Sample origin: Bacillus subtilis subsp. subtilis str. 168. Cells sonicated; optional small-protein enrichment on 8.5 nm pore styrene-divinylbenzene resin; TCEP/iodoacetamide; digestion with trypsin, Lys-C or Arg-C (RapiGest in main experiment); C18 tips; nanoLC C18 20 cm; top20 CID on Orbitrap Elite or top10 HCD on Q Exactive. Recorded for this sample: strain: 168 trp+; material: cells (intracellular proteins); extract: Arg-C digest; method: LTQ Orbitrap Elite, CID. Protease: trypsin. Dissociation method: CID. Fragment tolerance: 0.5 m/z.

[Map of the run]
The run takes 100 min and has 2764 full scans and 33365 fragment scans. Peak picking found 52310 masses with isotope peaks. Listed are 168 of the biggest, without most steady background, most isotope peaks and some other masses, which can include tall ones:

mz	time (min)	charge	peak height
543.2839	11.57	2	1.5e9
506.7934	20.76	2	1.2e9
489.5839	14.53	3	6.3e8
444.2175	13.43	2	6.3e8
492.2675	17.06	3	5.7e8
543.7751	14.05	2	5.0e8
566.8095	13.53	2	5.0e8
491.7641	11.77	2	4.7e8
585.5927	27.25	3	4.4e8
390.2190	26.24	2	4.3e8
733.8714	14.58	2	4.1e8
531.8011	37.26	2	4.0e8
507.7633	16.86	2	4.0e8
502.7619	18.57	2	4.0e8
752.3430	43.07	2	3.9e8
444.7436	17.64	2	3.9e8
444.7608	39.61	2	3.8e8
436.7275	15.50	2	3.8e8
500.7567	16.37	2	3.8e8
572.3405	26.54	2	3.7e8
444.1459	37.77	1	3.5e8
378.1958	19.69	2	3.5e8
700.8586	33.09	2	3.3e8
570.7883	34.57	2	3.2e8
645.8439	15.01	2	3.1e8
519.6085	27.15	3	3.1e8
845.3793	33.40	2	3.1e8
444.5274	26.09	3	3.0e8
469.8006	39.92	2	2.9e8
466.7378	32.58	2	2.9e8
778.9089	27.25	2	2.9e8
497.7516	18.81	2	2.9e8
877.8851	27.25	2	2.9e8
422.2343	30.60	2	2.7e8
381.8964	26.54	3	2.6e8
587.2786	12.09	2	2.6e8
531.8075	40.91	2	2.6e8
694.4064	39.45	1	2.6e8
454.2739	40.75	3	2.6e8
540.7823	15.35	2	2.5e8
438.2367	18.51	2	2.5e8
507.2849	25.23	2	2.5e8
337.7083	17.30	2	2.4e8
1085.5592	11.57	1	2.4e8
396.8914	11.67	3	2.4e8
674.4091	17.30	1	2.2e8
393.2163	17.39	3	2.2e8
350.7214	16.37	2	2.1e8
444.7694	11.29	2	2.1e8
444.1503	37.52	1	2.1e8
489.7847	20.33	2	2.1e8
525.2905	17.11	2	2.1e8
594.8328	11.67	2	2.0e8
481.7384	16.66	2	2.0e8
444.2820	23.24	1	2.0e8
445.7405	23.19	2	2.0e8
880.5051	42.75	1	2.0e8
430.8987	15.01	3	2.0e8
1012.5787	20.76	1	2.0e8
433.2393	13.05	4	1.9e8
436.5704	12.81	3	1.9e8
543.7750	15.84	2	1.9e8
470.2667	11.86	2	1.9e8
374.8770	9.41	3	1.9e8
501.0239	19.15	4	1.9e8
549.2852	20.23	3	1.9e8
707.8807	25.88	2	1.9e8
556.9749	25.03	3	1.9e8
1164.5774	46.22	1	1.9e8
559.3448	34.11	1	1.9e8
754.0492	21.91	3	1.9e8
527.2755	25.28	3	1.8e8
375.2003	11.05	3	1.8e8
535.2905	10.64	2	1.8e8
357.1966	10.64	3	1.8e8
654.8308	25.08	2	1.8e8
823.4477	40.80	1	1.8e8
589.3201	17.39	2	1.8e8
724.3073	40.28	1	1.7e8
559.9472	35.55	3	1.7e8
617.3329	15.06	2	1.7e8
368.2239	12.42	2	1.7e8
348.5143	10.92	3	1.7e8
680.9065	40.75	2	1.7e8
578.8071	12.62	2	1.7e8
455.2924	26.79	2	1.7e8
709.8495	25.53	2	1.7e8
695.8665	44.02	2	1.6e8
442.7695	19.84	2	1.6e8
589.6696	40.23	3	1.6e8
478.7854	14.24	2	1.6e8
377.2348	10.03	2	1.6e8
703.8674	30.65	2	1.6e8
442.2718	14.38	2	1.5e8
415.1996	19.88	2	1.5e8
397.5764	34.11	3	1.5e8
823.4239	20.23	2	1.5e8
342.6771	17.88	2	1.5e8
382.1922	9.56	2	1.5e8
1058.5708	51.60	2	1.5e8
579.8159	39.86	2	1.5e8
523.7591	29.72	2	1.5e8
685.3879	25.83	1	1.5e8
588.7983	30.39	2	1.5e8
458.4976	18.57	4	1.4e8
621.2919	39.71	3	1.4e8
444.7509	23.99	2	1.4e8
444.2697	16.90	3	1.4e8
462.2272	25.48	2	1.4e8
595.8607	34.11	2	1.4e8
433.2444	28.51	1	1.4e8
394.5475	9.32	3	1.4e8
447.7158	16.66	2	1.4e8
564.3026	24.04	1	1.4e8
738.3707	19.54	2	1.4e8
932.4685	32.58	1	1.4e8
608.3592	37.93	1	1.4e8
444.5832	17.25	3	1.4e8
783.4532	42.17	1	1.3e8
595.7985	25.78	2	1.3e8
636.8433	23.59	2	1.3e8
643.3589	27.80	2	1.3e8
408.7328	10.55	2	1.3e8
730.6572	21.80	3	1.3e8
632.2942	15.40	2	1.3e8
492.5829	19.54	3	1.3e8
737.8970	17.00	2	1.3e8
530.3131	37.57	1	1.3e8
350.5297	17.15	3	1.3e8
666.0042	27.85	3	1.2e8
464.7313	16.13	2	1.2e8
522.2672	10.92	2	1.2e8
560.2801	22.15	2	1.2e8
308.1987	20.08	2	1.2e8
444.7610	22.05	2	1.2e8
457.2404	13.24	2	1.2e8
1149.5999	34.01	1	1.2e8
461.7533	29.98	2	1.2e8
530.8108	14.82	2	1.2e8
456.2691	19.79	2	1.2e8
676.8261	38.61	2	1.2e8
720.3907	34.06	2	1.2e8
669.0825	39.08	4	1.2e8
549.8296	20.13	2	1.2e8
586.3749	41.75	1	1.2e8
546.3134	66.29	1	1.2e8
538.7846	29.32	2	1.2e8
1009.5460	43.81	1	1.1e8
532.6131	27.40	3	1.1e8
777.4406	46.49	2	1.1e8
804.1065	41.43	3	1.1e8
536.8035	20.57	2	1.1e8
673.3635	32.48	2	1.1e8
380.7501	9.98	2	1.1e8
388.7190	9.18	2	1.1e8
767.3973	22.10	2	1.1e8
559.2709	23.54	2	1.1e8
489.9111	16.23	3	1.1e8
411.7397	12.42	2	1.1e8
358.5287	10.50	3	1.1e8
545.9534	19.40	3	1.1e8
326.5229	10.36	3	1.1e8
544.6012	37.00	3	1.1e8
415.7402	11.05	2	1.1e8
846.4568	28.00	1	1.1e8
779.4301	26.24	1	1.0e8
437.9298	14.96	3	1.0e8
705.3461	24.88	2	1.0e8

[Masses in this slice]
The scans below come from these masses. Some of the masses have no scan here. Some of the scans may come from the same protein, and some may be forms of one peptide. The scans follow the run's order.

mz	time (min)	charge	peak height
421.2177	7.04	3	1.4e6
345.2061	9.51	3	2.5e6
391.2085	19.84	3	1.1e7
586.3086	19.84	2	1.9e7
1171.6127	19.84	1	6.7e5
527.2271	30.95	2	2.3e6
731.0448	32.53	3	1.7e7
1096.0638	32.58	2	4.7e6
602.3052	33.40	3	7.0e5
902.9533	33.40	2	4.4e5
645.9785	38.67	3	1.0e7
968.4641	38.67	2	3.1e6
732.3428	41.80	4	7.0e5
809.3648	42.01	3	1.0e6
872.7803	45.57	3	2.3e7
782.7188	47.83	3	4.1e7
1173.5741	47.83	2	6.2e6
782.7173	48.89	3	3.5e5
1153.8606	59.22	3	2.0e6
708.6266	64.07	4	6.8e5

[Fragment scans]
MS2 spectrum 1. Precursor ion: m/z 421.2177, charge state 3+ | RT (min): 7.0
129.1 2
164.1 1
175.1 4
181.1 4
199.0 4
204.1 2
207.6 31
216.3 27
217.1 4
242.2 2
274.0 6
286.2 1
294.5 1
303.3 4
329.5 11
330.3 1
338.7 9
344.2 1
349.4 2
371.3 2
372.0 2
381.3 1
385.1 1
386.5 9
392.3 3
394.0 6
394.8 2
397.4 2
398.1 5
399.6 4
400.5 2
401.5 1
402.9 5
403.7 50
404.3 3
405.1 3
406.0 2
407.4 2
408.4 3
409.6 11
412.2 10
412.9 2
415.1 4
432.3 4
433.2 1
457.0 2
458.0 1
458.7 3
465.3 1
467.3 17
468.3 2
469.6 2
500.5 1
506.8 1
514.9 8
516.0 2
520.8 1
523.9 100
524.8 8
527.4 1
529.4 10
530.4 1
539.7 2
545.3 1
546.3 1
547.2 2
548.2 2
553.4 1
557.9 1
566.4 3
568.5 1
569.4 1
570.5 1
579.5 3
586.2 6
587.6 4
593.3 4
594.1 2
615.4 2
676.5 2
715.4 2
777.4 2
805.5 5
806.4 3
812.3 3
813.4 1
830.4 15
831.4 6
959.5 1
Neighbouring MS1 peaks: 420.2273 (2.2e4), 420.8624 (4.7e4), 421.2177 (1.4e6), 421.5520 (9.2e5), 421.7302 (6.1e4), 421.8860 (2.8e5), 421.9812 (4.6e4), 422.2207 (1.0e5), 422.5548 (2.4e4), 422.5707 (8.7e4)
Fragment matches: 175.1 -> y1, 303.3 -> y2, 432.3 -> y3, 547.2 -> y4, 338.7 -> y5^2, 805.5 -> y6, 403.7 -> y6^2, 467.3 -> y7^2, 523.9 -> y8^2, 216.3 -> b2, 586.2 -> b5, 715.4 -> b6, 830.4 -> b7, 529.4 -> y4-H2O, 514.9 -> y8-H2O^2, 386.5 -> y9-H2O^3, 433.2 -> y3 13C, 530.4 -> y4-H2O 13C, 806.4 -> y6 13C, 831.4 -> b7 13C
Best match: SQLKEEDEKR
Match confidence: 0.99
Source protein: Uncharacterized protein YqkE (yqkE, P54568)

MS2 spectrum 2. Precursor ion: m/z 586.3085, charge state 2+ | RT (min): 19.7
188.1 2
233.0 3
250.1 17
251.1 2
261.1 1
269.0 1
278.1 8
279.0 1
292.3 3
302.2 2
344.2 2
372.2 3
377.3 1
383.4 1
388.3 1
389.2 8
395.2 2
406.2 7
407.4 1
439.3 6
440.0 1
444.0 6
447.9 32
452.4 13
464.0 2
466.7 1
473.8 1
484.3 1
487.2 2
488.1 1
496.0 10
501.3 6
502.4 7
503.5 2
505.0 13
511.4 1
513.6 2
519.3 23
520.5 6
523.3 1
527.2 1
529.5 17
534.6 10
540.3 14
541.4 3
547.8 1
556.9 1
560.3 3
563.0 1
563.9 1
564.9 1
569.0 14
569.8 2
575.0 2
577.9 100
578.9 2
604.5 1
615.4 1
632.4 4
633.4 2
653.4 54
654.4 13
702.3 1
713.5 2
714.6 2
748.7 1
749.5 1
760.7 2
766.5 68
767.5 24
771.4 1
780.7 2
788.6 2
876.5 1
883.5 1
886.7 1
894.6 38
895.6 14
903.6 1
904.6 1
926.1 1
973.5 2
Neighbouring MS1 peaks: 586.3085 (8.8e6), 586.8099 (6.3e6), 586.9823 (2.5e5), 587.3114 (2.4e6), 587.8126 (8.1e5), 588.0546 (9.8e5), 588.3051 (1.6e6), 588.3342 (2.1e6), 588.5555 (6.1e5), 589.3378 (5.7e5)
Fragment matches: 540.3 -> y4, 653.4 -> y5, 766.5 -> y6, 894.6 -> y7, 447.9 -> y7^2, 529.5 -> y8^2, 278.1 -> b2, 406.2 -> b3, 519.3 -> b4, 632.4 -> b5, 788.6 -> b6, 452.4 -> b7^2, 496.0 -> b8^2, 389.2 -> b3-NH3, 501.3 -> b4-H2O, 502.4 -> b4-NH3, 250.1 -> a2, 503.5 -> b4-NH3 13C, 520.5 -> b4 13C, 541.4 -> y4 13C, 633.4 -> b5 13C, 654.4 -> y5 13C, 767.5 -> y6 13C, 895.6 -> y7 13C
Best match: NYKIIRDSY
Match confidence: 0.99
Source protein: Uncharacterized protein YkvS (ykvS, O31684)

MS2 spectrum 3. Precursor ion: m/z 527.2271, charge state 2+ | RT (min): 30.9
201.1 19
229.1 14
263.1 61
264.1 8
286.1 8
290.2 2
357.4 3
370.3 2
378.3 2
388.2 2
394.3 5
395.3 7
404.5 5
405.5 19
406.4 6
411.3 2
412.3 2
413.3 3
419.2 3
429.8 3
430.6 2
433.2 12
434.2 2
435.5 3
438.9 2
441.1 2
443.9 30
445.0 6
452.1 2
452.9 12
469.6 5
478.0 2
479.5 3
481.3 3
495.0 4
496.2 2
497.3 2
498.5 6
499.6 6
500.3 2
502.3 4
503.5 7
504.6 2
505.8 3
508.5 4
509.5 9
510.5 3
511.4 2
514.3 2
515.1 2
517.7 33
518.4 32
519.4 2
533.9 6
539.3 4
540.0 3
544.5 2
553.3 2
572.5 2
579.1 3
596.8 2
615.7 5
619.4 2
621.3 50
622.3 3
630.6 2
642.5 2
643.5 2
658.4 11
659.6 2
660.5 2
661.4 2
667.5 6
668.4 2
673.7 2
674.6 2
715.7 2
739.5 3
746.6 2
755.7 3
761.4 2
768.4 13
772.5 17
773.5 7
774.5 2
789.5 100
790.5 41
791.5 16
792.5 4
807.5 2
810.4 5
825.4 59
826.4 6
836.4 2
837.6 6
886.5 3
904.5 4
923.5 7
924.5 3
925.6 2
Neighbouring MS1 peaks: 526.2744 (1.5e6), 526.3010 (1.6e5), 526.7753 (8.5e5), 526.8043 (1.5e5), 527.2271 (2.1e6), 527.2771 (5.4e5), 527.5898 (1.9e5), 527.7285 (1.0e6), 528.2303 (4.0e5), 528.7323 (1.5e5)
Fragment matches: 290.2 -> y2, 419.2 -> y3, 621.3 -> y5, 768.4 -> y6, 825.4 -> y7, 229.1 -> b2, 286.1 -> b3, 433.2 -> b4, 502.3 -> b5-H2O, 201.1 -> a2, 518.4 -> precursor-H2O^2, 434.2 -> b4 13C, 622.3 -> y5 13C, 826.4 -> y7 13C
Best match: DLGFSDEDR
Match confidence: 0.99
Source protein: Probable adenylyl-sulfate kinase (cysC, O34577)

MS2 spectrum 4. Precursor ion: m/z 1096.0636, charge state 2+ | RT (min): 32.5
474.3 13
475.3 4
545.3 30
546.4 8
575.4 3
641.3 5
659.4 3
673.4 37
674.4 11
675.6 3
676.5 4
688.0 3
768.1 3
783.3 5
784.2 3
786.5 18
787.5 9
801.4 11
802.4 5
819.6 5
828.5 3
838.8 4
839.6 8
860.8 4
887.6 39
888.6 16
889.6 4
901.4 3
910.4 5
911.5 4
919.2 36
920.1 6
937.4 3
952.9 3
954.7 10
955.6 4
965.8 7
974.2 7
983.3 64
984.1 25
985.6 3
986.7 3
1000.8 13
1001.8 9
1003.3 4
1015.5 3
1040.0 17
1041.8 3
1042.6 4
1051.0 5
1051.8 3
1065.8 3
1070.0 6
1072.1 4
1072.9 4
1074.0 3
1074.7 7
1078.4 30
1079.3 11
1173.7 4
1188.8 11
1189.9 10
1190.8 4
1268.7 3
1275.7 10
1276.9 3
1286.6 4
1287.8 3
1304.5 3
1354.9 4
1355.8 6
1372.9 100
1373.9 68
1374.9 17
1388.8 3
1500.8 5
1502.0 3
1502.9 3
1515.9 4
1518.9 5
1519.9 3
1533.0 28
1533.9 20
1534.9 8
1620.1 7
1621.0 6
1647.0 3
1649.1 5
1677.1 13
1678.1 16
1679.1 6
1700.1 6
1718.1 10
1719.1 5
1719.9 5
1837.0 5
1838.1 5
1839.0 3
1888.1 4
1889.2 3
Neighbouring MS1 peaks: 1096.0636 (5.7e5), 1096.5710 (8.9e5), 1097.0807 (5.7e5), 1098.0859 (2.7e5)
Fragment matches: 474.3 -> y4, 545.3 -> y5, 673.4 -> y6, 786.5 -> y7, 887.6 -> y8, 1000.8 -> y9, 1188.8 -> y11, 1275.7 -> y12, 1372.9 -> y13, 1533.0 -> y14, 1677.1 -> y16, 1837.0 -> y17, 919.2 -> y17^2, 954.7 -> y18^2, 983.3 -> y19^2, 1040.0 -> y20^2, 659.4 -> b7, 819.6 -> b8, 1518.9 -> b15, 1647.0 -> b16, 1718.1 -> b17, 1888.1 -> b19, 1355.8 -> y13-NH3, 1515.9 -> y14-NH3, 641.3 -> b7-H2O, 801.4 -> b8-H2O, 1173.7 -> b12-H2O, 1286.6 -> b13-H2O, 1500.8 -> b15-H2O, 475.3 -> y4 13C, 546.4 -> y5 13C, 674.4 -> y6 13C, 787.5 -> y7 13C, 888.6 -> y8 13C, 1001.8 -> y9 13C, 1373.9 -> y13 13C, 1502.0 -> b15-H2O 13C, 1519.9 -> b15 13C, 1533.9 -> y14 13C, 1678.1 -> y16 13C, 1719.1 -> b17 13C, 1838.1 -> y17 13C, 1889.2 -> b19 13C
Best match: LLGAC[Carbamidomethyl]GSC[Carbamidomethyl]PSSTITLKAGIER
Match confidence: 0.99
Source protein: Putative nitrogen fixation protein YutI (yutI, O32119)

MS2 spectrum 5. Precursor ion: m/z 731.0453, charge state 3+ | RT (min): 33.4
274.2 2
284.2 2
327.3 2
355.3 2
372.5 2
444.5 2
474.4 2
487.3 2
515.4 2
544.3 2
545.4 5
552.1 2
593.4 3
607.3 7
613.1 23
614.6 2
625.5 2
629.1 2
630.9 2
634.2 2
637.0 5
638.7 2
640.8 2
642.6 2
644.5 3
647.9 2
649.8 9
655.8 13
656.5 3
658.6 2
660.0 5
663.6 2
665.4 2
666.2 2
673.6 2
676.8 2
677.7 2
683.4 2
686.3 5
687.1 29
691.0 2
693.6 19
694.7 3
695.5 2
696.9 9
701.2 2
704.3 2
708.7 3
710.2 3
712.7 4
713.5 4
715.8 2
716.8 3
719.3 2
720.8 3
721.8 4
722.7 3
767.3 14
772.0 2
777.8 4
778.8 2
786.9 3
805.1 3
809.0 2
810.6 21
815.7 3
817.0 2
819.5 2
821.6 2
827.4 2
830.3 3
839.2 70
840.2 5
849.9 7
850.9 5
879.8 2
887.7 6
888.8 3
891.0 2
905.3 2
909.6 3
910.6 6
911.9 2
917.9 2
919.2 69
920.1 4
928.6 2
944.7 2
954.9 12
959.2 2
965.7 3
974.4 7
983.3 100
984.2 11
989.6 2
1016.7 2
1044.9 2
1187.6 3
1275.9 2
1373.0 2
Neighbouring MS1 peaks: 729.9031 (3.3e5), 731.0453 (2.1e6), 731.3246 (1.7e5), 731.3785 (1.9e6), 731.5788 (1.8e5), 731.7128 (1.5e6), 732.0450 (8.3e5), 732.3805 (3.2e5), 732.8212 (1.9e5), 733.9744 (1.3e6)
The same neutral mass as scan 4, in a different charge state. Shared peaks include scan 4's b8, y4, y5, y17^2, y18^2 and y19^2.
Fragment matches: 474.4 -> y4, 545.4 -> y5, 687.1 -> y13^2, 767.3 -> y14^2, 810.6 -> y15^2, 839.2 -> y16^2, 919.2 -> y17^2, 613.1 -> y17^3, 954.9 -> y18^2, 983.3 -> y19^2, 655.8 -> y19^3, 693.6 -> y20^3, 515.4 -> b5, 819.5 -> b8, 656.5 -> y6-NH3, 649.8 -> y19-H2O^3
Best match: LLGAC[Carbamidomethyl]GSC[Carbamidomethyl]PSSTITLKAGIER
Match confidence: 0.99
Source protein: Putative nitrogen fixation protein YutI (yutI, O32119)

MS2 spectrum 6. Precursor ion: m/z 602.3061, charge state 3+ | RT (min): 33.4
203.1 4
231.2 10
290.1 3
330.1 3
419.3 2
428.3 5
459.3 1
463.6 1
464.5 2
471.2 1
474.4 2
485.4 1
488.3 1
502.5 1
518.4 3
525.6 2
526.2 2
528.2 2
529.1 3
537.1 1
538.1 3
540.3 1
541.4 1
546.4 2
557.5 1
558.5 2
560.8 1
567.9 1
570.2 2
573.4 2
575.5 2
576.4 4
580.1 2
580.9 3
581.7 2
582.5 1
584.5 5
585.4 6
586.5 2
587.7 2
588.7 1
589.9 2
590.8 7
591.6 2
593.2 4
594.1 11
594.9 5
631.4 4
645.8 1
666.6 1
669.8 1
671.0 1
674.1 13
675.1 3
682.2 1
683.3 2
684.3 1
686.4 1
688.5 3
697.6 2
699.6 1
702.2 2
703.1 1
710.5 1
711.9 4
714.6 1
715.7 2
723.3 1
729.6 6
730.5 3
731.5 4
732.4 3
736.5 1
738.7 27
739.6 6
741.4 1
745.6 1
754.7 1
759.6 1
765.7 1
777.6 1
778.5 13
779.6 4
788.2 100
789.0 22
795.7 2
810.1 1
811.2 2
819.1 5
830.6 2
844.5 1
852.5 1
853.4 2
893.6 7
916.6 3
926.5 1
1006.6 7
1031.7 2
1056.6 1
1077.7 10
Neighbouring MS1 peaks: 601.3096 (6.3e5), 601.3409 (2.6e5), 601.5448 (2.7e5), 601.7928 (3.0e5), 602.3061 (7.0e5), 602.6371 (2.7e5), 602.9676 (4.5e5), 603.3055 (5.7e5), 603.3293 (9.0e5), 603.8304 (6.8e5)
Fragment matches: 731.5 -> y6, 674.1 -> y11^2, 738.7 -> y12^2, 788.2 -> y13^2, 231.2 -> b2, 330.1 -> b3, 585.4 -> y5-H2O, 203.1 -> a2, 586.5 -> y5-H2O 13C
Best match: TEVEMKEQVQEVLDK
Match confidence: 0.99
Source protein: Putative nitrogen fixation protein YutI (yutI, O32119)

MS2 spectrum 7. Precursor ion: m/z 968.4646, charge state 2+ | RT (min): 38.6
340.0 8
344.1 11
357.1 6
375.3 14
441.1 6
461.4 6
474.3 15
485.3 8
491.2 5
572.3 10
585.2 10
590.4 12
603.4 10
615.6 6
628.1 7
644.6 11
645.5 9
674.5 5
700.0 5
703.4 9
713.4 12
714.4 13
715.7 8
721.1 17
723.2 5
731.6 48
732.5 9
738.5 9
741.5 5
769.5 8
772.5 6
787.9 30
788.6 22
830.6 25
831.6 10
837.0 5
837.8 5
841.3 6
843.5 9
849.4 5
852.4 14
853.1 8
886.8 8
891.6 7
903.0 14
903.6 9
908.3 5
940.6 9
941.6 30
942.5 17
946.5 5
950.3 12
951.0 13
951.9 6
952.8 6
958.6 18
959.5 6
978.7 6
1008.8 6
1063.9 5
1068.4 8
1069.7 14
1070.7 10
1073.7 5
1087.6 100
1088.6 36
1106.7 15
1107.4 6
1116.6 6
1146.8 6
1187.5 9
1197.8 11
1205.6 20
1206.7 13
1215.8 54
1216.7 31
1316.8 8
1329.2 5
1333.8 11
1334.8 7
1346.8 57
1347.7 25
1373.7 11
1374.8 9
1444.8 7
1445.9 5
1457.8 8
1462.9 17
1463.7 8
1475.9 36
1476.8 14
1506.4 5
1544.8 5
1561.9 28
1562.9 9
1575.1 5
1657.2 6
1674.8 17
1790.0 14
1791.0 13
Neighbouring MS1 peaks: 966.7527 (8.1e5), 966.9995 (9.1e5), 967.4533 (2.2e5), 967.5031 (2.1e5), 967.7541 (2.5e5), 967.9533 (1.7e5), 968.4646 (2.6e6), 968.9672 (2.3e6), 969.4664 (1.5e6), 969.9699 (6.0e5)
Against scan 6, the neutral mass is about 131.02 Da heavier. Recurring here: that scan's y6, y12^2 and y13^2. Moved by the same mass: scan 6's b3 to 461.4 (b4 here).
Fragment matches: 375.3 -> y3, 474.3 -> y4, 603.4 -> y5, 731.6 -> y6, 830.6 -> y7, 958.6 -> y8, 1087.6 -> y9, 1215.8 -> y10, 1346.8 -> y11, 1475.9 -> y12, 738.5 -> y12^2, 787.9 -> y13^2, 903.0 -> y15^2, 461.4 -> b4, 590.4 -> b5, 849.4 -> b7, 1106.7 -> b9, 1205.6 -> b10, 1333.8 -> b11, 1462.9 -> b12, 1561.9 -> b13, 1674.8 -> b14, 1790.0 -> b15, 713.4 -> y6-H2O, 714.4 -> y6-NH3, 940.6 -> y8-H2O, 941.6 -> y8-NH3, 1069.7 -> y9-H2O, 1197.8 -> y10-H2O, 1457.8 -> y12-H2O, 344.1 -> b3-H2O, 572.3 -> b5-H2O, 703.4 -> b6-H2O, 1187.5 -> b10-H2O, 1316.8 -> b11-NH3, 1444.8 -> b12-H2O, 1544.8 -> b13-NH3, 732.5 -> y6 13C, 942.5 -> y8-NH3 13C, 959.5 -> y8 13C, 1070.7 -> y9-H2O 13C, 1088.6 -> y9 13C, 1206.7 -> b10 13C, 1216.7 -> y10 13C, 1334.8 -> b11 13C, 1347.7 -> y11 13C, 1445.9 -> b12-H2O 13C, 1463.7 -> b12 13C, 1476.8 -> y12 13C, 1562.9 -> b13 13C, 1791.0 -> b15 13C
Best match: MTEVEMKEQVQEVLDK
Match confidence: 0.99
Source protein: Putative nitrogen fixation protein YutI (yutI, O32119)

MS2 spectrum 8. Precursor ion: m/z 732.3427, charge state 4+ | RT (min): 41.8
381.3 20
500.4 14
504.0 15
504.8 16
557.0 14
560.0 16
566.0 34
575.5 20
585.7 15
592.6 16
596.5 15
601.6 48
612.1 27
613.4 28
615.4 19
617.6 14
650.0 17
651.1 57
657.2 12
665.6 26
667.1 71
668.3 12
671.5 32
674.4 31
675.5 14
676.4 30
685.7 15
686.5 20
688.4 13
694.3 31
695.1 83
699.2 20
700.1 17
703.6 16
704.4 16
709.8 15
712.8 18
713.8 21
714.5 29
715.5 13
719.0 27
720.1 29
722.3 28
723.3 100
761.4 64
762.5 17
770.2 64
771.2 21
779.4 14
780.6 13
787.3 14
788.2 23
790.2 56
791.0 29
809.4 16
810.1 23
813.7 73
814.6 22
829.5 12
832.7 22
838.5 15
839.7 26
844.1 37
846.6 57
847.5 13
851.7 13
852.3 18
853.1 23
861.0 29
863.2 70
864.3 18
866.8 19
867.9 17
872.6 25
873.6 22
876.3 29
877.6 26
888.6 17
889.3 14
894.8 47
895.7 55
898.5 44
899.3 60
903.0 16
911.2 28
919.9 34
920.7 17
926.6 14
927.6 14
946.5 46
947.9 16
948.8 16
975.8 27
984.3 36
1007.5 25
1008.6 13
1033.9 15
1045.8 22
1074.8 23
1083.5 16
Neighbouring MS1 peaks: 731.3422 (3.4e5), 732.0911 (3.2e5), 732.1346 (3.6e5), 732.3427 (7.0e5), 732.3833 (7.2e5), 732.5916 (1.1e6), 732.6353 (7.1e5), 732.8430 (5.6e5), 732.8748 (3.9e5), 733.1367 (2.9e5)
Fragment matches: 575.5 -> y4, 761.4 -> y5, 876.3 -> y6, 1007.5 -> y7, 676.4 -> y10^2, 790.2 -> y12^2, 651.1 -> y15^3, 895.7 -> y21^3, 500.4 -> b4, 829.5 -> b7, 674.4 -> b11^2, 853.1 -> b14^2, 1083.5 -> b18^2, 762.5 -> y5 13C, 1008.6 -> y7 13C
Best match: EIEKNKSFEELLN[Deamidated]ESQMDWHQYK
Match confidence: 0.50
Next best: EIEKNKSFEELLNESQ[Deamidated]MDWHQYK 0.30; EIEKNKSFEELLNESQMDWHQYK via the M+1 peak 0.15
Source protein: Uncharacterized protein YqkE (yqkE, P54568)

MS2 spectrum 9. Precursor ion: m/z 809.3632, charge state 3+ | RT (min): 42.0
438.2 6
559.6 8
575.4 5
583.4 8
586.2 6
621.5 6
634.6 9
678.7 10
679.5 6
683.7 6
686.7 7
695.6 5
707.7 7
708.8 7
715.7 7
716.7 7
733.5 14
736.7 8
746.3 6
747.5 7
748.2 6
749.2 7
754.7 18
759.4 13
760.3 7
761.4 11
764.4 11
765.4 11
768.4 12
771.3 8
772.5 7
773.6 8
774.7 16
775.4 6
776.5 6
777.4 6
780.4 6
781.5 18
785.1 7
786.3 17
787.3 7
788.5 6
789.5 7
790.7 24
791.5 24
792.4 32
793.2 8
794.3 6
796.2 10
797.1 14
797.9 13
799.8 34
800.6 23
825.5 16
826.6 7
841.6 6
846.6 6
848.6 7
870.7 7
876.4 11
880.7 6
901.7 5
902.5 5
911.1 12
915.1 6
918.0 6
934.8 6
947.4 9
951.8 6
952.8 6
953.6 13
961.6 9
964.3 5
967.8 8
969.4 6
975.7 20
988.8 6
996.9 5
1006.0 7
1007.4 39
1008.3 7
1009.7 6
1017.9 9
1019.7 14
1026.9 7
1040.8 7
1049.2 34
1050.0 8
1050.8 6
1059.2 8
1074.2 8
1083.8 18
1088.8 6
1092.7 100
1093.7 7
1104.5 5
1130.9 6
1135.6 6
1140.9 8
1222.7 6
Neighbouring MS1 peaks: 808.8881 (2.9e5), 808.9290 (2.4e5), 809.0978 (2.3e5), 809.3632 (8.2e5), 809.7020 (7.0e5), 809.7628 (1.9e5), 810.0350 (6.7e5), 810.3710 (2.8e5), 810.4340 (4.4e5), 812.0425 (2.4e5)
Fragment matches: 438.2 -> y3, 575.4 -> y4, 761.4 -> y5, 876.4 -> y6, 1007.4 -> y7, 1135.6 -> y8, 1222.7 -> y9, 733.5 -> y11^2, 911.1 -> y14^2, 975.7 -> y15^2, 1049.2 -> y16^2, 1092.7 -> y17^2, 961.6 -> b8, 1008.3 -> y7 13C
Best match: NKSFEELLNESQMDWHQYK
Match confidence: 0.99
Source protein: Uncharacterized protein YqkE (yqkE, P54568)

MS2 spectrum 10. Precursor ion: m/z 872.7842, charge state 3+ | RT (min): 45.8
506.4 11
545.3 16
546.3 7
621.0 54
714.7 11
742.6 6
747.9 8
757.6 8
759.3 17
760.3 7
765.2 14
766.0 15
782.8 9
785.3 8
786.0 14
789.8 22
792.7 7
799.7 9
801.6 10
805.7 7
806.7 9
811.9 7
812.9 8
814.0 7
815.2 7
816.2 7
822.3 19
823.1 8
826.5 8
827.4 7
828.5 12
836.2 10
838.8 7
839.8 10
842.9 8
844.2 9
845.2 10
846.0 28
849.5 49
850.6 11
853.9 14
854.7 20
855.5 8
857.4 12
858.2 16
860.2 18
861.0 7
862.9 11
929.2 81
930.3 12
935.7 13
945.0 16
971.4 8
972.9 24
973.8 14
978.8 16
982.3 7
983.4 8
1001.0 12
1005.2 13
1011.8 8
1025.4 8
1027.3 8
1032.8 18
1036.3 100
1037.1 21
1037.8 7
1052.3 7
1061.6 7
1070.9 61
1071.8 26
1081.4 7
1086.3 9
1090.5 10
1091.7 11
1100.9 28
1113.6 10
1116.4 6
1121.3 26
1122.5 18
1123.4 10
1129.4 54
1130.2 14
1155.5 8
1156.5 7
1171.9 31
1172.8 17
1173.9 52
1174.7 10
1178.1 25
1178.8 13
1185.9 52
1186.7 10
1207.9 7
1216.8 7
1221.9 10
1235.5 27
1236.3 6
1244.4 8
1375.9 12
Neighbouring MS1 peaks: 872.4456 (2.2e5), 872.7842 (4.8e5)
Fragment matches: 545.3 -> y5, 759.3 -> y7, 1173.9 -> y21^2, 1011.8 -> b8, 506.4 -> b8^2, 621.0 -> b11^2, 929.2 -> b16^2, 978.8 -> b17^2, 1036.3 -> b18^2, 1129.4 -> b20^2, 1185.9 -> b21^2, 546.3 -> y5 13C, 760.3 -> y7 13C
Best match: LRPFLLRDGGDC[Carbamidomethyl]ELVDVDEGIVK via the M+1 peak
Match confidence: 0.60
Next best: another sequence or form 0.40
Source protein: Putative nitrogen fixation protein YutI (yutI, O32119), if the peptide is right

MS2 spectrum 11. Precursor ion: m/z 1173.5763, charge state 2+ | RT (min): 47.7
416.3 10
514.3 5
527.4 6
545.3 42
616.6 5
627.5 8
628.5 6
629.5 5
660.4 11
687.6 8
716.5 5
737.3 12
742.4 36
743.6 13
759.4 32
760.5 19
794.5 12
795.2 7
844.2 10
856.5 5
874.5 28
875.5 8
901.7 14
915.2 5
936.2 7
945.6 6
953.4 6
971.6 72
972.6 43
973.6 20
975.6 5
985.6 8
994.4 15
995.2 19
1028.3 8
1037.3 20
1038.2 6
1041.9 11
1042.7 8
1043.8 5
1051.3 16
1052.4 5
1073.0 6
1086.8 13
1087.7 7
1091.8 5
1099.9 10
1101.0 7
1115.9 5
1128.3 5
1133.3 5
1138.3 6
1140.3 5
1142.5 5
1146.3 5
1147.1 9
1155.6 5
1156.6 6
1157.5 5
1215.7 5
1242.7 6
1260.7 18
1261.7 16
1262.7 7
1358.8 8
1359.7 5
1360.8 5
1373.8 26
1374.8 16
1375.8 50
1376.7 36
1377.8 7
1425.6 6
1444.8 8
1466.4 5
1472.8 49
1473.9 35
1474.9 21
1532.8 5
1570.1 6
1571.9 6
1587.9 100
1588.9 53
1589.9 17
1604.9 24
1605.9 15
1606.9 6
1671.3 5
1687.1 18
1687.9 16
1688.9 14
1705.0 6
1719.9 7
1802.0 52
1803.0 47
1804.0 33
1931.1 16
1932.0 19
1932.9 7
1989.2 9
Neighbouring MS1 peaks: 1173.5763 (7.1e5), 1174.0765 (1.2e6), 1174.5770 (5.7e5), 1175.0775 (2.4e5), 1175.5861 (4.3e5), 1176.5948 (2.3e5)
Fragment matches: 416.3 -> y4, 545.3 -> y5, 660.4 -> y6, 759.4 -> y7, 874.5 -> y8, 973.6 -> y9, 1086.8 -> y10, 1215.7 -> y11, 1375.8 -> y12, 1604.9 -> y15, 1719.9 -> y16, 995.2 -> y18^2, 627.5 -> b5, 742.4 -> b6, 971.6 -> b9, 1260.7 -> b11, 1373.8 -> b12, 687.6 -> b12^2, 1472.8 -> b13, 1587.9 -> b14, 844.2 -> b15^2, 1802.0 -> b16, 901.7 -> b16^2, 527.4 -> y5-H2O, 1358.8 -> y12-NH3, 1242.7 -> b11-H2O, 1444.8 -> a13, 1051.3 -> b19^2 or y19^2, 743.6 -> b6 13C, 760.5 -> y7 13C, 875.5 -> y8 13C, 972.6 -> b9 13C, 1087.7 -> y10 13C, 1261.7 -> b11 13C, 1359.7 -> y12-NH3 13C, 1374.8 -> b12 13C, 1376.7 -> y12 13C, 1473.9 -> b13 13C, 1588.9 -> b14 13C, 1605.9 -> y15 13C, 1803.0 -> b16 13C
Best match: PFLLRDGGDC[Carbamidomethyl]ELVDVDEGIVK
Match confidence: 0.99
Source protein: Putative nitrogen fixation protein YutI (yutI, O32119)

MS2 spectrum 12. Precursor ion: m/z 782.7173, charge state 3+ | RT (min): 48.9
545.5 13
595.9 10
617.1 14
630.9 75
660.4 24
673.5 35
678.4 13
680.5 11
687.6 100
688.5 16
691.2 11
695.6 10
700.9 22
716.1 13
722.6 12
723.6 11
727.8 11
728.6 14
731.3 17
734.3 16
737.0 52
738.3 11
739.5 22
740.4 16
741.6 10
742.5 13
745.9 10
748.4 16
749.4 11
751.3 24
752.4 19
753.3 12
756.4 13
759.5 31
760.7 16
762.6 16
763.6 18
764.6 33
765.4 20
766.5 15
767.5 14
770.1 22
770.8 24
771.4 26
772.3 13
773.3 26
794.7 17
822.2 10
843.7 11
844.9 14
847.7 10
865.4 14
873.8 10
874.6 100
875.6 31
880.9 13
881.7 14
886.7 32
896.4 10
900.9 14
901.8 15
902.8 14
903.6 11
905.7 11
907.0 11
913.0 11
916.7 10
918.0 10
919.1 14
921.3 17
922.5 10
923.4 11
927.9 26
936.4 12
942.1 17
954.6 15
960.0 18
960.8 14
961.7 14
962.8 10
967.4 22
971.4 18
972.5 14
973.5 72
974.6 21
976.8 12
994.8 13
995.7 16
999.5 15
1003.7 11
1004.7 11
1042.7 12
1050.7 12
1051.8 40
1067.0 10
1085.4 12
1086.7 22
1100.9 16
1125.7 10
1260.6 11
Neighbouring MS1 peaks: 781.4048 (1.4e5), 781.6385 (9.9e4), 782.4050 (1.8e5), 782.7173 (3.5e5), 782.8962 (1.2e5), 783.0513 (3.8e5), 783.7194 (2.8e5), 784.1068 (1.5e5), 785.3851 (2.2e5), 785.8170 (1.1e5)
Same neutral mass as scan 11, at another charge. The peaks in common include that scan's b9, b11, b12^2, y6, y7, y8, y9 and y10.
Fragment matches: 660.4 -> y6, 759.5 -> y7, 874.6 -> y8, 973.5 -> y9, 1086.7 -> y10, 745.9 -> y13^2, 1051.8 -> y19^2, 971.4 -> b9, 1260.6 -> b11, 630.9 -> b11^2, 687.6 -> b12^2, 737.0 -> b13^2, 760.7 -> y7 13C, 875.6 -> y8 13C, 972.5 -> b9 13C, 974.6 -> y9 13C
Best match: PFLLRDGGDC[Carbamidomethyl]ELVDVDEGIVK
Match confidence: 0.99
Source protein: Putative nitrogen fixation protein YutI (yutI, O32119)

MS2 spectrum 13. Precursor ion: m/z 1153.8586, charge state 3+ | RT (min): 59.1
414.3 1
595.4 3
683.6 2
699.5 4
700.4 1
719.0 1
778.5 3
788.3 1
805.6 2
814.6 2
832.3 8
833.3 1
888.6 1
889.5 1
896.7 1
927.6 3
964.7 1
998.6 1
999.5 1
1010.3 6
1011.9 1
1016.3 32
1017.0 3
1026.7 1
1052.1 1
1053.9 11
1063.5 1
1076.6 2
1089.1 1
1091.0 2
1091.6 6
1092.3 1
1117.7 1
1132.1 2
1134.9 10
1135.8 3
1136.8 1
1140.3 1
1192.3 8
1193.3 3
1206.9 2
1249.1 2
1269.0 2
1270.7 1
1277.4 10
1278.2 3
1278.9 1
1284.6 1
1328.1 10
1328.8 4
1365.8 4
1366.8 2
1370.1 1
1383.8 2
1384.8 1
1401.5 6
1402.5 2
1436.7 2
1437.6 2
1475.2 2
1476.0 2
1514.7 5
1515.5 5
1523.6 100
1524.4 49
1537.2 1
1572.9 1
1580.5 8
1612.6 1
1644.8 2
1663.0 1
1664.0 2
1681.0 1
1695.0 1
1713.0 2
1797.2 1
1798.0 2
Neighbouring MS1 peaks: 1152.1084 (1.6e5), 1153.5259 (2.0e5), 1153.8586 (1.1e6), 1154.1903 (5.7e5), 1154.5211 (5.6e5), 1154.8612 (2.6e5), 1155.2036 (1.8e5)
Fragment matches: 832.3 -> y15^2, 1091.6 -> y19^2, 1134.9 -> y20^2, 1277.4 -> y23^2, 1328.1 -> y24^2, 1401.5 -> y25^2, 1475.2 -> y26^2, 1523.6 -> y27^2, 1016.3 -> y27^3, 1580.5 -> y28^2, 1053.9 -> y28^3, 805.6 -> b7, 595.4 -> y5-H2O, 1514.7 -> y27-H2O^2
Best match: NGEIPFFTGIDSPYEEPEAPELVLDSGQ[Deamidated]HDR
Match confidence: 0.35
Next best: another sequence or form 0.65
Source protein: Probable adenylyl-sulfate kinase (cysC, O34577), if the peptide is right

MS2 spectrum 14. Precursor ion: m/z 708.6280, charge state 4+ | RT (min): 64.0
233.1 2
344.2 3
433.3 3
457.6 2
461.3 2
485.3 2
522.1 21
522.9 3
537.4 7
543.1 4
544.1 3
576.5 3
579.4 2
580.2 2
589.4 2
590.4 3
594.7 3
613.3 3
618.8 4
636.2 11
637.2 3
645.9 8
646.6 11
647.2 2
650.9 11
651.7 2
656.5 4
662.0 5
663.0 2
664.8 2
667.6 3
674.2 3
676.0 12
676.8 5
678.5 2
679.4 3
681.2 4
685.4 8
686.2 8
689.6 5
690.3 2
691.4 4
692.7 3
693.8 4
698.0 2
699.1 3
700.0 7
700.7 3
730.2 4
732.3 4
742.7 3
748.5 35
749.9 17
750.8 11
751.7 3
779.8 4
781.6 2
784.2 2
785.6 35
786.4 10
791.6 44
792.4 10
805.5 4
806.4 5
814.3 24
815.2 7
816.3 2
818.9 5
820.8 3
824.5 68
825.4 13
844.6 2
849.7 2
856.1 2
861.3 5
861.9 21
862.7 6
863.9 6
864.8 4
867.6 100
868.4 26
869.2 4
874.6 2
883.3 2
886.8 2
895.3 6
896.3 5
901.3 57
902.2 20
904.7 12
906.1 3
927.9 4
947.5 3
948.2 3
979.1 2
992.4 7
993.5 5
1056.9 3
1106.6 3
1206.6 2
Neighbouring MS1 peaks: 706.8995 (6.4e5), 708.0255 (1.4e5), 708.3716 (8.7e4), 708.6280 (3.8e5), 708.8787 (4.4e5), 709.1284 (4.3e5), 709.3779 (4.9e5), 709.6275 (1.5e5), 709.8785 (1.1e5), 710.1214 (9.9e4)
Relative to scan 7, this peptide measures about 895.57 Da heavier. The peaks in common include that scan's b4, b5 and b9.
Fragment matches: 522.1 -> y8^2, 636.2 -> y10^2, 749.9 -> y12^2, 814.3 -> y13^2, 748.5 -> y18^3, 791.6 -> y19^3, 824.5 -> y20^3, 867.6 -> y21^3, 233.1 -> b2, 461.3 -> b4, 590.4 -> b5, 1106.6 -> b9, 344.2 -> b3-H2O
Best match: MTEVEMKEQVQEVLDKLRPFLLR
Match confidence: 0.99
Source protein: Putative nitrogen fixation protein YutI (yutI, O32119)

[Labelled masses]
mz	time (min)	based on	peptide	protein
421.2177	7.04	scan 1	SQLKEEDEKR	yqkE
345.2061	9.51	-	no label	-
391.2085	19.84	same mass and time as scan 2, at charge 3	NYKIIRDSY	ykvS
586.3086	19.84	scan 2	NYKIIRDSY	ykvS
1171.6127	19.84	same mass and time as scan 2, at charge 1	NYKIIRDSY	ykvS
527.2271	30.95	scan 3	DLGFSDEDR	cysC
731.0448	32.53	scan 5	LLGAC[Carbamidomethyl]GSC[Carbamidomethyl]PSSTITLKAGIER	yutI
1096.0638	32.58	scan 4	LLGAC[Carbamidomethyl]GSC[Carbamidomethyl]PSSTITLKAGIER	yutI
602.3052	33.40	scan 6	TEVEMKEQVQEVLDK	yutI
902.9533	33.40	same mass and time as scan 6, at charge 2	TEVEMKEQVQEVLDK	yutI
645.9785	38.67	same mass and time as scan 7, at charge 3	MTEVEMKEQVQEVLDK	yutI
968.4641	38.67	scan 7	MTEVEMKEQVQEVLDK	yutI
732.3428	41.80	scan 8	EIEKNKSFEELLN[Deamidated]ESQMDWHQYK (modification uncertain)	yqkE
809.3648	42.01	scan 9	NKSFEELLNESQMDWHQYK	yqkE
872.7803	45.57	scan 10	LRPFLLRDGGDC[Carbamidomethyl]ELVDVDEGIVK via the M+1 peak (uncertain)	yutI, if the peptide is right
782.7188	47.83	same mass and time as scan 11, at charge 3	PFLLRDGGDC[Carbamidomethyl]ELVDVDEGIVK	yutI
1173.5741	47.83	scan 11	PFLLRDGGDC[Carbamidomethyl]ELVDVDEGIVK	yutI
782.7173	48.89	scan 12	PFLLRDGGDC[Carbamidomethyl]ELVDVDEGIVK	yutI
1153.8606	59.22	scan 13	NGEIPFFTGIDSPYEEPEAPELVLDSGQ[Deamidated]HDR (only a guess)	cysC, if the peptide is right
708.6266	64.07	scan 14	MTEVEMKEQVQEVLDKLRPFLLR	yutI

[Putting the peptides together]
- Scans 1, 8 and 9: 3 peptides of Uncharacterized protein YqkE (yqkE, P54568). These scans cover residues 29-38 and 52-74 of its 74 residues.
- Scans 4, 5, 6, 7, 11, 12 and 14: 5 peptides of Putative nitrogen fixation protein YutI (yutI, O32119). These scans cover residues 34-72 and 75-95 of its 111 residues. Scan 10 may belong here too.